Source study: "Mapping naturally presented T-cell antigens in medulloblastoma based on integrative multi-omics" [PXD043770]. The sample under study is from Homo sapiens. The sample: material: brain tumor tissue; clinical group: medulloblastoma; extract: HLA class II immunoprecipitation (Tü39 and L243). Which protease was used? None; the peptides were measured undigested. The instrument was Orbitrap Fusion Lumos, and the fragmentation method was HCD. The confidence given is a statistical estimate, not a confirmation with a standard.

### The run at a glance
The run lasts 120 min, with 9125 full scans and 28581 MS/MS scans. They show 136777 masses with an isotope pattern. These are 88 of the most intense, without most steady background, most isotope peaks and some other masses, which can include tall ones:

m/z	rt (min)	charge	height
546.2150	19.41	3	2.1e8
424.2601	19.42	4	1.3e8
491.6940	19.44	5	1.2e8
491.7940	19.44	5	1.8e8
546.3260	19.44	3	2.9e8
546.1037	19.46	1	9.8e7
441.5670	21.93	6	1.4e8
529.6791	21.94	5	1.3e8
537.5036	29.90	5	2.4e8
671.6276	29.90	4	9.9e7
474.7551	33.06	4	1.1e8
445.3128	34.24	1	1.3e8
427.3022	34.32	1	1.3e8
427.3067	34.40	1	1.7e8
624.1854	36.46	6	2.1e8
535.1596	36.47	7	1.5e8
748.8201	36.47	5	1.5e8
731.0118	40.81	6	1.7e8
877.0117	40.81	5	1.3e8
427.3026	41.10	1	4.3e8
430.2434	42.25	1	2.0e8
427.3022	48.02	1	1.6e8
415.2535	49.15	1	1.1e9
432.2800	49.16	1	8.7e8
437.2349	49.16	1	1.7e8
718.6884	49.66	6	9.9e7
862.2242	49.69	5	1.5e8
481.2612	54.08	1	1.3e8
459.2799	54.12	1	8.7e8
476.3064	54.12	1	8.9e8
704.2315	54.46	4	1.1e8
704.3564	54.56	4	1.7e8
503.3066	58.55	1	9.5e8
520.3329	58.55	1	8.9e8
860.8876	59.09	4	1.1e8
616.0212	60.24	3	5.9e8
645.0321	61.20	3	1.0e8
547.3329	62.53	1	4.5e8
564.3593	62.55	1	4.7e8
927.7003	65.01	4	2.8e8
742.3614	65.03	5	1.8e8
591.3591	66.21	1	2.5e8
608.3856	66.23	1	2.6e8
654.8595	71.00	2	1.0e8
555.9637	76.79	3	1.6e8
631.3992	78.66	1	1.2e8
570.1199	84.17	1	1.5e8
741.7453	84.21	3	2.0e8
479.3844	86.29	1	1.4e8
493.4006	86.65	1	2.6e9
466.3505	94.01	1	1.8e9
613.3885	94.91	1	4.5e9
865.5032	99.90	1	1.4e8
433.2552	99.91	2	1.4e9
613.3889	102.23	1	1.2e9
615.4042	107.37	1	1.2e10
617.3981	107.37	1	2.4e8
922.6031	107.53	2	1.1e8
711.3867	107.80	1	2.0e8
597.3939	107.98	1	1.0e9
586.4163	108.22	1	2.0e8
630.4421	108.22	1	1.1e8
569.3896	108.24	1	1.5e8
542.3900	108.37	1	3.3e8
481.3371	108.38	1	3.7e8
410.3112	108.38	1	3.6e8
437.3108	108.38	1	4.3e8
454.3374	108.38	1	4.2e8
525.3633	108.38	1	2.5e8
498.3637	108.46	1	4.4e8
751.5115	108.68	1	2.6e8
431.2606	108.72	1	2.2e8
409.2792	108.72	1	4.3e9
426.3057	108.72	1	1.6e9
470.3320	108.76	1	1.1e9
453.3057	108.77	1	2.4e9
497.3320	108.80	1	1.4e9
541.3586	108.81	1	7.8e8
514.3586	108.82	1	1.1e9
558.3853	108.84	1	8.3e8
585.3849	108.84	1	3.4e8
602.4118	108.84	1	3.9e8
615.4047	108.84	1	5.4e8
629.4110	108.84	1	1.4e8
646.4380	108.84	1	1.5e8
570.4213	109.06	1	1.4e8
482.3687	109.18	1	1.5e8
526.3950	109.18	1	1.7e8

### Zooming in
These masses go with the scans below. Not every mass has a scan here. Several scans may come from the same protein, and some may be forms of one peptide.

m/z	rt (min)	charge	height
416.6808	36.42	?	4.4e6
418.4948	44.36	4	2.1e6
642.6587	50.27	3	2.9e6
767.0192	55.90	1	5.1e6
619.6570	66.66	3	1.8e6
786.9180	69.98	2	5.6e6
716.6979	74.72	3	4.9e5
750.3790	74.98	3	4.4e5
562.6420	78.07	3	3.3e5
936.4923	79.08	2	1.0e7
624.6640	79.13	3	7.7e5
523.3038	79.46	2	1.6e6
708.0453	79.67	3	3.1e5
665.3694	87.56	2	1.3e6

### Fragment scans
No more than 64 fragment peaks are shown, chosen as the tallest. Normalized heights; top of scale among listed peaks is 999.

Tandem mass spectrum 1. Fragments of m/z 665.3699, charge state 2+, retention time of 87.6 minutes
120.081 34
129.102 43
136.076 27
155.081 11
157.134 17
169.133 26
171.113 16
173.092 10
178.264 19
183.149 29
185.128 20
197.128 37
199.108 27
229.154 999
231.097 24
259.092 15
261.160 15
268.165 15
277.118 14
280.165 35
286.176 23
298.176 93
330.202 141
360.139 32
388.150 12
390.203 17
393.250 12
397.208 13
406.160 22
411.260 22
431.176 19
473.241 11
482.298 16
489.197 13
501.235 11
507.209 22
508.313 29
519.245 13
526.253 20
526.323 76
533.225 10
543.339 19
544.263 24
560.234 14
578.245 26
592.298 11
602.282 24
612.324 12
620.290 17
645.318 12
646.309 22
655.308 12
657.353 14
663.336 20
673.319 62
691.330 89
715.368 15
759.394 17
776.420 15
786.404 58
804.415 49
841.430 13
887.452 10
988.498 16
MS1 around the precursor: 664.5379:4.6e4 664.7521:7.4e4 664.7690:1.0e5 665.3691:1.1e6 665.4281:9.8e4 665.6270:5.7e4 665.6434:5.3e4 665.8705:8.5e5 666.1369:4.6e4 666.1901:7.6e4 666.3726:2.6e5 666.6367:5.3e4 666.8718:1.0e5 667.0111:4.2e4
Best candidate: LATEEFLPVTPI
Certainty: 99%
Other candidates: none in contention
Source protein: 26S proteasome non-ATPase regulatory subunit 2 (PSMD2, Q13200)
What each peak is: 229.154 = y2; 330.202 = y3; 526.323 = y5; 185.128 = b2; 286.176 = b3; 544.263 = b5; 691.330 = b6; 804.415 = b7; 411.260 = y4-H2O; 508.313 = y5-H2O; 268.165 = b3-H2O; 397.208 = b4-H2O; 526.253 = b5-H2O; 673.319 = b6-H2O; 786.404 = b7-H2O; 157.134 = a2; 663.336 = a6; 776.420 = a7; 155.081 = internal AT-H2O; 169.133 = internal PV-CO; 171.113 = internal TP-CO; 173.092 = internal AT; 197.128 = internal PV; 199.108 = internal TP; 231.097 = internal TE; 259.092 = internal EE; 261.160 = internal FL; 277.118 = internal EF; 280.165 = internal PVT-H2O; 298.176 = internal PVT; 360.139 = internal TEE; 388.150 = internal EEF-H2O; 390.203 = internal EFL; 406.160 = internal EEF; 431.176 = internal ATEE; 507.209 = internal TEEF; 519.245 = internal EEFL; 120.081 = immonium F

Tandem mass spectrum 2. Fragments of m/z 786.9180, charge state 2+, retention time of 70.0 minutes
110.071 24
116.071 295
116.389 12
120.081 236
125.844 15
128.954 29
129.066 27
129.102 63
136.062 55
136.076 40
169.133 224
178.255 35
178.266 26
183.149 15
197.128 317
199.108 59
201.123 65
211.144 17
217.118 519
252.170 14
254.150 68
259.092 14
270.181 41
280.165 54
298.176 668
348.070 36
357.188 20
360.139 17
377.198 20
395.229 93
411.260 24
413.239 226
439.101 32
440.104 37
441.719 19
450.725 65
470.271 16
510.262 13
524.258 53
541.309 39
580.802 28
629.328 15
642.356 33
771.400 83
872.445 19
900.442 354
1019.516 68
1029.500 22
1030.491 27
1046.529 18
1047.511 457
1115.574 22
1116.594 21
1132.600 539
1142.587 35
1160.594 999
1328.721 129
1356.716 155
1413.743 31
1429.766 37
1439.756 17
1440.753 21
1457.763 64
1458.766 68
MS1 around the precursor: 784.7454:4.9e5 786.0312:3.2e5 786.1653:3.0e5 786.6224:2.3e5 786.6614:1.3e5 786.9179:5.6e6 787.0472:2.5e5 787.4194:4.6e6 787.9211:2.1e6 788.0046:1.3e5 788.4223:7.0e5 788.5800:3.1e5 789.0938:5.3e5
Best candidate: RAELATEEFLPVTP
Certainty: 99%
Other candidates: none in contention
Source protein: 26S proteasome non-ATPase regulatory subunit 2 (PSMD2, Q13200)
What each peak is: 116.071 = y1; 217.118 = y2; 413.239 = y4; 357.188 = b3; 470.271 = b4; 541.309 = b5; 642.356 = b6; 771.400 = b7; 900.442 = b8; 450.725 = b8(2+); 1047.511 = b9; 524.258 = b9(2+); 1160.594 = b10; 580.802 = b10(2+); 629.328 = b11(2+); 1356.716 = b12; 1457.763 = b13; 199.108 = y2-H2O; 298.176 = y3-H2O; 395.229 = y4-H2O; 377.198 = b7-H2O(2+); 441.719 = b8-H2O(2+); 1029.500 = b9-H2O; 1030.491 = b9-NH3; 1142.587 = b10-H2O; 1439.756 = b13-H2O; 872.445 = a8; 1019.516 = a9; 1132.600 = a10; 1328.721 = a12; 1429.766 = a13; 169.133 = internal PV-CO; 183.149 = internal LP-CO; 197.128 = internal PV; 201.123 = internal VT; 211.144 = internal LP; 259.092 = internal EE; 360.139 = internal TEE; 411.260 = internal LPVT; 120.081 = immonium F; 1440.753 = b13-H2O+i; 1458.766 = b13+i

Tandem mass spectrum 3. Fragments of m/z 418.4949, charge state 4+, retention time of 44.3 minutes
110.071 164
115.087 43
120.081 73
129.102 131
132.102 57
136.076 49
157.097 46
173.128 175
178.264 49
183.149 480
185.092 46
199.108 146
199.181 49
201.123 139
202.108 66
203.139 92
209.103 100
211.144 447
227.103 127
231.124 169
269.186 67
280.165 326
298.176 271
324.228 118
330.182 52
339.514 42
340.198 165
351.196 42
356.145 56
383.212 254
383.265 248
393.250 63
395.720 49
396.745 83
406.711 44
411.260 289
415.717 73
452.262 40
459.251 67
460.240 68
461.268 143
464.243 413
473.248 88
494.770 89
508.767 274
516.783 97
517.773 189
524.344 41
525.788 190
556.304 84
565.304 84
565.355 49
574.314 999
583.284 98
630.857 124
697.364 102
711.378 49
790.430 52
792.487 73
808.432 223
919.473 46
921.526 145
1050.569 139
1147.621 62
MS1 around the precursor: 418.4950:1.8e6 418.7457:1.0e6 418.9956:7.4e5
Best candidate: LSPLLPEEARPKHAL
Certainty: 99%
Other candidates: none in contention
Source protein: Seizure 6-like protein (SEZ6L, Q9BYH1)
What each peak is: 132.102 = y1; 203.139 = y2; 340.198 = y3; 792.487 = y7; 396.745 = y7(2+); 921.526 = y8; 461.268 = y8(2+); 1050.569 = y9; 525.788 = y9(2+); 1147.621 = y10; 574.314 = y10(2+); 383.212 = y10(3+); 630.857 = y11(2+); 201.123 = b2; 298.176 = b3; 411.260 = b4; 524.344 = b5; 452.262 = y8-H2O(2+); 516.783 = y9-H2O(2+); 565.304 = y10-H2O(2+); 280.165 = b3-H2O; 393.250 = b4-H2O; 173.128 = a2; 383.265 = a4; 157.097 = internal SP-CO; 183.149 = internal PL-CO; 185.092 = internal SP; 199.108 = internal PE-CO; 209.103 = internal HA; 211.144 = internal PL; 227.103 = internal PE; 324.228 = internal PLL; 356.145 = internal PEE; 583.284 = internal PEEAR; 110.071 = immonium H

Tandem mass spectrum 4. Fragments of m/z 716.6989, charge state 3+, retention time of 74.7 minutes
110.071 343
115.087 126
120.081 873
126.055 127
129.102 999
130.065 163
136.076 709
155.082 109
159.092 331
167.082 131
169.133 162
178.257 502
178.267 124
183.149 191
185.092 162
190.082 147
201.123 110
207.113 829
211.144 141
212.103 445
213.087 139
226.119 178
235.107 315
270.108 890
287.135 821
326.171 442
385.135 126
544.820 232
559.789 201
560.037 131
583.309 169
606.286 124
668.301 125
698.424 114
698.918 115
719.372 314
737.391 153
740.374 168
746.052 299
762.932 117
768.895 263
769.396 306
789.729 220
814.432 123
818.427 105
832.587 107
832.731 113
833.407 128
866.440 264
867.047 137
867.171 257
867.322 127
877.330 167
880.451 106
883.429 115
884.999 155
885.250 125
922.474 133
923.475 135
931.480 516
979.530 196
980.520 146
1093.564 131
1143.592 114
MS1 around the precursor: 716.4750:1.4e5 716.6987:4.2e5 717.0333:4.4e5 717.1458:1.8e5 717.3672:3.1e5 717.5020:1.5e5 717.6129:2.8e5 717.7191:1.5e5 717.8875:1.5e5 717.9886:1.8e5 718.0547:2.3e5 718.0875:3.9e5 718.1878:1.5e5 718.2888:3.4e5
Best candidate: SFENKIFLNWKEPLDPNG
Certainty: 99%
Other candidates: none in contention
Source protein: Receptor-type tyrosine-protein phosphatase kappa (PTPRK, Q15262)
What each peak is: 190.082 = y2; 287.135 = y3; 235.107 = b2; 606.286 = b5; 719.372 = b6; 866.440 = b7; 979.530 = b8; 1093.564 = b9; 768.895 = b12(2+); 931.480 = b15(2+); 270.108 = y3-NH3; 385.135 = y4-NH3; 922.474 = b15-H2O(2+); 207.113 = a2; 326.171 = internal PLD; 120.081 = immonium F; 159.092 = immonium W; 769.396 = b12(2+)+i

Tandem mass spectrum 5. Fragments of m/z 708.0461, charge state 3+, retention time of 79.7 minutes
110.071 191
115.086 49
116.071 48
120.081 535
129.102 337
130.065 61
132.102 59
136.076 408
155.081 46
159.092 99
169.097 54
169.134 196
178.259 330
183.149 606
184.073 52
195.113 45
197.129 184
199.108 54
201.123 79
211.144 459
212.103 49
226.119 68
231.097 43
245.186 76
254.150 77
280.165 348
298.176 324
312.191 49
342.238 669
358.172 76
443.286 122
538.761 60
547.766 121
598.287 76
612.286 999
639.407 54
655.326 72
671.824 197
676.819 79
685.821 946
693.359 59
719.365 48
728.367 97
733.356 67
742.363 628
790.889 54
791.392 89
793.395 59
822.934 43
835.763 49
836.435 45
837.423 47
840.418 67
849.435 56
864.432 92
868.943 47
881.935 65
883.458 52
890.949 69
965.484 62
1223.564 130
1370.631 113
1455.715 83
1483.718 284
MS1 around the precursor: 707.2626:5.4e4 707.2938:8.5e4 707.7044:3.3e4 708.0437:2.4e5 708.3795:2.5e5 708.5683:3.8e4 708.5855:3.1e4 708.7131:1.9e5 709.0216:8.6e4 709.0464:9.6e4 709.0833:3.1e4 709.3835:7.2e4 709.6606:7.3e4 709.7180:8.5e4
Best candidate: HGERAELATEEFLPVTPIL
Certainty: 99%
Other candidates: none in contention
Source protein: 26S proteasome non-ATPase regulatory subunit 2 (PSMD2, Q13200)
What each peak is: 132.102 = y1; 245.186 = y2; 342.238 = y3; 443.286 = y4; 639.407 = y6; 793.395 = b7; 864.432 = b8; 965.484 = b9; 547.766 = b10(2+); 1223.564 = b11; 612.286 = b11(2+); 1370.631 = b12; 685.821 = b12(2+); 1483.718 = b13; 742.363 = b13(2+); 790.889 = b14(2+); 840.418 = b15(2+); 890.949 = b16(2+); 538.761 = b10-H2O(2+); 676.819 = b12-H2O(2+); 733.356 = b13-H2O(2+); 881.935 = b16-H2O(2+); 836.435 = a8; 1455.715 = a13; 169.134 = internal PV-CO; 183.149 = internal LP-CO; 197.129 = internal PV; 199.108 = internal TP; 201.123 = internal VT; 211.144 = internal LP; 231.097 = internal TE; 280.165 = internal PVT-H2O; 298.176 = internal PVT; 312.191 = internal TPI; 110.071 = immonium H; 120.081 = immonium F; 791.392 = b14(2+)+i

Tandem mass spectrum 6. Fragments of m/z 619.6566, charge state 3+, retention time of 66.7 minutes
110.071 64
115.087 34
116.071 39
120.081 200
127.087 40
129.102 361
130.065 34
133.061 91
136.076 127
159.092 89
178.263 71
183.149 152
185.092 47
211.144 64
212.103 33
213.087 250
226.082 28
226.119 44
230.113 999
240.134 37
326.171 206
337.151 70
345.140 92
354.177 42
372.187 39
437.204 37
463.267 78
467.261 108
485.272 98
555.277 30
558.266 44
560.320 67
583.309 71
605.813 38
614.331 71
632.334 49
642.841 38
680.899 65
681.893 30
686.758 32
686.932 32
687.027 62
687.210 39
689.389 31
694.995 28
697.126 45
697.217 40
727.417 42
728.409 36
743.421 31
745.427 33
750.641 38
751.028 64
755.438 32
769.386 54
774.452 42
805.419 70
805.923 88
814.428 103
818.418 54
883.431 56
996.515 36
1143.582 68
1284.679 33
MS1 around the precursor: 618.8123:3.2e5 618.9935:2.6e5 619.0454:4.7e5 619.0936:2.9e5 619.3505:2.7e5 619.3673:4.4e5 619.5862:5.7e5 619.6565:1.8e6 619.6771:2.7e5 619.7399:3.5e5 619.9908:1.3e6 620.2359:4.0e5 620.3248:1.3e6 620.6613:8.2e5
Best candidate: ENKIFLNWKEPLDPN
Certainty: 99%
Other candidates: none in contention
Source protein: Receptor-type tyrosine-protein phosphatase kappa (PTPRK, Q15262)
What each peak is: 133.061 = y1; 230.113 = y2; 345.140 = y3; 555.277 = y5; 372.187 = b3; 485.272 = b4; 632.334 = b5; 745.427 = b6; 814.428 = b13(2+); 212.103 = y2-H2O; 213.087 = y2-NH3; 226.082 = b2-H2O; 354.177 = b3-H2O; 467.261 = b4-H2O; 614.331 = b5-H2O; 727.417 = b6-H2O; 1284.679 = b10-H2O; 642.841 = b10-H2O(2+); 805.419 = b13-H2O(2+); 183.149 = internal PL-CO; 211.144 = internal PL; 326.171 = internal PLD; 558.266 = internal NWKE; 120.081 = immonium F; 159.092 = immonium W; 805.923 = b13-H2O(2+)+i

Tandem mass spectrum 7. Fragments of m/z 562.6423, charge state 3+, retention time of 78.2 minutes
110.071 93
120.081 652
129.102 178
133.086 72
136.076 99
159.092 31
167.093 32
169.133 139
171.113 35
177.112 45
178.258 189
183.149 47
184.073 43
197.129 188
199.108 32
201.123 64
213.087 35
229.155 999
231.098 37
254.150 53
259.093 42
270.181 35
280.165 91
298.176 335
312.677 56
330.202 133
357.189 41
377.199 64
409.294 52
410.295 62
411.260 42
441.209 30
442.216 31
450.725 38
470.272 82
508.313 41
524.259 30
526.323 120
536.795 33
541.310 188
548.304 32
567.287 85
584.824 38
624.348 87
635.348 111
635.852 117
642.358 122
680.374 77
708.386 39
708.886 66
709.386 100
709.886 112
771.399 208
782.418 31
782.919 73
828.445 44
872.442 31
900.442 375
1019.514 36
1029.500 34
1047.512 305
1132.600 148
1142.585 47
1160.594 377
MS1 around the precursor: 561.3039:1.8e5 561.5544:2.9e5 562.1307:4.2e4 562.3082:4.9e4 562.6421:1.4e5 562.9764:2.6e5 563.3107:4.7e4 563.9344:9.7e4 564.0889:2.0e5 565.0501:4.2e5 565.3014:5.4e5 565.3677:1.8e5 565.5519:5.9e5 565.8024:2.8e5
Relative to scan 2, this peptide measures about 113.08 Da heavier. The peaks in common include that scan's b5, b6, b7, b8, b8(2+), b9, b9(2+) and b10. Shifted by that mass: that scan's y1 to 229.155 (y2 here), y2 to 330.202 (y3 here), y4 to 526.323 (y5 here).
Best candidate: RAELATEEFLPVTPI
Certainty: 99%
Other candidates: none in contention
Source protein: 26S proteasome non-ATPase regulatory subunit 2 (PSMD2, Q13200)
What each peak is: 229.155 = y2; 330.202 = y3; 526.323 = y5; 357.189 = b3; 470.272 = b4; 541.310 = b5; 642.358 = b6; 771.399 = b7; 900.442 = b8; 450.725 = b8(2+); 1047.512 = b9; 524.259 = b9(2+); 1160.594 = b10; 411.260 = y4-H2O; 508.313 = y5-H2O; 624.348 = b6-H2O; 312.677 = b6-H2O(2+); 377.199 = b7-H2O(2+); 442.216 = b8-NH3(2+); 1029.500 = b9-H2O; 1142.585 = b10-H2O; 872.442 = a8; 1019.514 = a9; 1132.600 = a10; 169.133 = internal PV-CO; 171.113 = internal TP-CO; 197.129 = internal PV; 199.108 = internal TP; 201.123 = internal VT; 213.087 = internal TE-H2O; 231.098 = internal TE; 259.093 = internal EE; 280.165 = internal PVT-H2O; 298.176 = internal PVT; 120.081 = immonium F

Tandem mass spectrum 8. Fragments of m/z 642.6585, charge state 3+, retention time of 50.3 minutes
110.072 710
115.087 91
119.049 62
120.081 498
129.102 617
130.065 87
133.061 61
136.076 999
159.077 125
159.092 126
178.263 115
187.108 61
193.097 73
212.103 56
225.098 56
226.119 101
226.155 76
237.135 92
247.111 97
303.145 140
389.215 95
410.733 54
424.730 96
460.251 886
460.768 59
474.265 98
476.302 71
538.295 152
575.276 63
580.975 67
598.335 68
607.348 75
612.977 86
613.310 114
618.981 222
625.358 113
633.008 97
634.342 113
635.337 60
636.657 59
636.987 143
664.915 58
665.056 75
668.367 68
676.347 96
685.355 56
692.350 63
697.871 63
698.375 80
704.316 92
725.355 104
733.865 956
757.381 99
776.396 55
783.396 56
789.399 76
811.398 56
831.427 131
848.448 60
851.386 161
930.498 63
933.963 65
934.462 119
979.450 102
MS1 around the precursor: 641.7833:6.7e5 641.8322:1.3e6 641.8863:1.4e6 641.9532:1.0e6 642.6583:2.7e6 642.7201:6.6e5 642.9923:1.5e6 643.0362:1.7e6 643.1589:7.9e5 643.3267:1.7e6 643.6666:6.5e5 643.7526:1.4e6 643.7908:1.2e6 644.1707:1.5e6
Best candidate: RPRGFAYVQFEDVRDA
Certainty: 90%
Other candidates: none in contention
Source protein: Serine/arginine-rich splicing factor 10 (SRSF10, O75494) (or a close relative)
What each peak is: 460.251 = y4; 575.276 = y5; 704.316 = y6; 851.386 = y7; 979.450 = y8; 848.448 = b7; 424.730 = b7(2+); 474.265 = b8(2+); 538.295 = b9(2+); 676.347 = b11(2+); 733.865 = b12(2+); 783.396 = b13(2+); 237.135 = b2-NH3; 668.367 = b6-NH3; 831.427 = b7-NH3; 930.498 = b8-NH3; 725.355 = b12-NH3(2+); 636.657 = prec-H2O(3+); 636.987 = prec-NH3(3+); 692.350 = internal PRGFAY; 120.081 = immonium F; 136.076 = immonium Y

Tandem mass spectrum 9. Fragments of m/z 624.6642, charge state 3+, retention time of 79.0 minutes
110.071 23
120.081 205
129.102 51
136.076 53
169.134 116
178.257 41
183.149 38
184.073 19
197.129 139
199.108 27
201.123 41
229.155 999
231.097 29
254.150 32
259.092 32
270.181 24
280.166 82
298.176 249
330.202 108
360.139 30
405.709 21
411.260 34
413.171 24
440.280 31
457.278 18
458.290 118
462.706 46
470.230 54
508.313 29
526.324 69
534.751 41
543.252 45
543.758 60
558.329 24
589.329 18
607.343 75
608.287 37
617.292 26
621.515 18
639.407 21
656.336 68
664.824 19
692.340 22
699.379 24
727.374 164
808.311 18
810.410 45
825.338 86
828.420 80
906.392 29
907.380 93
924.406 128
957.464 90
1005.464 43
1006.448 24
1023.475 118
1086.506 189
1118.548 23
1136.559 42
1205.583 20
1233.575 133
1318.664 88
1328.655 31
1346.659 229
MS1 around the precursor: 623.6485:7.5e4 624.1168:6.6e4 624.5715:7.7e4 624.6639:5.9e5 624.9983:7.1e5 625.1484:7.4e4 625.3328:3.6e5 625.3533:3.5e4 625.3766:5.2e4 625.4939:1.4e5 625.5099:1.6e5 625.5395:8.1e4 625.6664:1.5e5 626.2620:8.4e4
Compared with scan 7, this peptide measures about 186.07 Da heavier. The peaks in common include scan 7's y2, y3 and y5. Shifted by that mass: that scan's b3 to 543.252 (b5 here), b4 to 656.336 (b6 here), b5 to 727.374 (b7 here), b6 to 828.420 (b8 here), b7 to 957.464 (b9 here).
Best candidate: GERAELATEEFLPVTPI
Certainty: 99%
Other candidates: none in contention
Source protein: 26S proteasome non-ATPase regulatory subunit 2 (PSMD2, Q13200)
What each peak is: 229.155 = y2; 330.202 = y3; 526.324 = y5; 639.407 = y6; 543.252 = b5; 656.336 = b6; 727.374 = b7; 828.420 = b8; 957.464 = b9; 1086.506 = b10; 543.758 = b10(2+); 1233.575 = b11; 617.292 = b11(2+); 1346.659 = b12; 411.260 = y4-H2O; 508.313 = y5-H2O; 810.410 = b8-H2O; 405.709 = b8-H2O(2+); 470.230 = b9-H2O(2+); 534.751 = b10-H2O(2+); 608.287 = b11-H2O(2+); 1328.655 = b12-H2O; 664.824 = b12-H2O(2+); 699.379 = a7; 1205.583 = a11; 1318.664 = a12; 169.134 = internal PV-CO; 197.129 = internal PV; 199.108 = internal TP; 201.123 = internal VT; 231.097 = internal TE; 259.092 = internal EE; 280.166 = internal PVT-H2O; 298.176 = internal PVT; 360.139 = internal TEE; 457.278 = internal FLPV; 120.081 = immonium F

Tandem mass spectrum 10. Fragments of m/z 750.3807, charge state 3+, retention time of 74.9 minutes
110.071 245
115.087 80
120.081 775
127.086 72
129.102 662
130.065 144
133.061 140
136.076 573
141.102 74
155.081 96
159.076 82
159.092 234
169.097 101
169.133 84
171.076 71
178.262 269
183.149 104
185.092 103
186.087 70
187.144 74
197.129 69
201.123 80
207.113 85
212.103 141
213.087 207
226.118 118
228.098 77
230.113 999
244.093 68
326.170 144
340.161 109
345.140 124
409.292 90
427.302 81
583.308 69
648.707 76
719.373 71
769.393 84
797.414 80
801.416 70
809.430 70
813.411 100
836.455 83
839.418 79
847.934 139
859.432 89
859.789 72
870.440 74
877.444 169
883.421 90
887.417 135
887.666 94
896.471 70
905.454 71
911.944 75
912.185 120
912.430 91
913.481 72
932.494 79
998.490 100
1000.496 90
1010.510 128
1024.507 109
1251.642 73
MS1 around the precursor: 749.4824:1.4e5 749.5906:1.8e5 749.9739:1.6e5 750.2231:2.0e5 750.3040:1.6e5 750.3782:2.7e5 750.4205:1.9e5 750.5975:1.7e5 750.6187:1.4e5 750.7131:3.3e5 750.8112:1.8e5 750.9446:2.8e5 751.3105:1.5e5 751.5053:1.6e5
Compared with scan 6, this peptide measures about 392.17 Da heavier. Recurring here: that scan's y1, y2 and y3. Moved by the same mass, divided by the ion's charge: that scan's b4 to 877.444 (b8 here), b5 to 1024.507 (b9 here), b13(2+) to 1010.510 (b17(2+) here).
Best candidate: GTSFENKIFLNWKEPLDPN
Certainty: 99%
Other candidates: none in contention
Source protein: Receptor-type tyrosine-protein phosphatase kappa (PTPRK, Q15262)
What each peak is: 133.061 = y1; 230.113 = y2; 345.140 = y3; 998.490 = y8; 159.076 = b2; 877.444 = b8; 1024.507 = b9; 1251.642 = b11; 719.373 = b12(2+); 847.934 = b14(2+); 896.471 = b15(2+); 1010.510 = b17(2+); 212.103 = y2-H2O; 213.087 = y2-NH3; 228.098 = b3-H2O; 859.432 = b8-H2O; 839.418 = b14-NH3(2+); 326.170 = internal PLD; 120.081 = immonium F; 159.092 = immonium W

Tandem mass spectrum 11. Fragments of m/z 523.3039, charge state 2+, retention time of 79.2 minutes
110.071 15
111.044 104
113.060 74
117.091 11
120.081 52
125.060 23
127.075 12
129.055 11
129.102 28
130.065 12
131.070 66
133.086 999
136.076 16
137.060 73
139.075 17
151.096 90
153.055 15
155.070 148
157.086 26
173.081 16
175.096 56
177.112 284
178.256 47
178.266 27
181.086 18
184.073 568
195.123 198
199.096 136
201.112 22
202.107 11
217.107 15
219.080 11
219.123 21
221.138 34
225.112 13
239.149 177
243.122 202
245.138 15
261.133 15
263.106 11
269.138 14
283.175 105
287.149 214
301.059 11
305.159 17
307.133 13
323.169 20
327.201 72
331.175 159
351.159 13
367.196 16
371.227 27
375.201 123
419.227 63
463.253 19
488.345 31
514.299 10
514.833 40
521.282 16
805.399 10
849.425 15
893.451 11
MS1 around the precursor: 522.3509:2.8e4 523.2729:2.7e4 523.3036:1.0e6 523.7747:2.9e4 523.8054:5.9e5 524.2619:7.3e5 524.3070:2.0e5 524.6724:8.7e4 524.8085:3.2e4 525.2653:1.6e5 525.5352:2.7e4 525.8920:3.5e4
Best candidate: none found

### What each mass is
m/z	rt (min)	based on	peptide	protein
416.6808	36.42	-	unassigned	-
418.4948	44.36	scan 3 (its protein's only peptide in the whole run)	LSPLLPEEARPKHAL	SEZ6L (rests on one peptide)
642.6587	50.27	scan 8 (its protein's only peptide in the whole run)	RPRGFAYVQFEDVRDA	SRSF10 (or a close relative) (rests on one peptide)
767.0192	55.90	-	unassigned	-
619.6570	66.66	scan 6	ENKIFLNWKEPLDPN	PTPRK
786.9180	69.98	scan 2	RAELATEEFLPVTP	PSMD2
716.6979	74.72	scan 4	SFENKIFLNWKEPLDPNG	PTPRK
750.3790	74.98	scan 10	GTSFENKIFLNWKEPLDPN	PTPRK
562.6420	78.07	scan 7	RAELATEEFLPVTPI	PSMD2
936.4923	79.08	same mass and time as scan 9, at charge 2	GERAELATEEFLPVTPI	PSMD2
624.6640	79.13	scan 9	GERAELATEEFLPVTPI	PSMD2
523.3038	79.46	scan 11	unassigned	-
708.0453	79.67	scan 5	HGERAELATEEFLPVTPIL	PSMD2
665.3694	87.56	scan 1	LATEEFLPVTPI	PSMD2

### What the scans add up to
- Scans 1, 2, 5, 7 and 9: 5 peptides of 26S proteasome non-ATPase regulatory subunit 2 (PSMD2, Q13200). These scans cover residues 876-894 of its 908 residues.
- Scans 4, 6 and 10: 3 peptides of Receptor-type tyrosine-protein phosphatase kappa (PTPRK, Q15262). These scans cover residues 500-519 of its 1439 residues.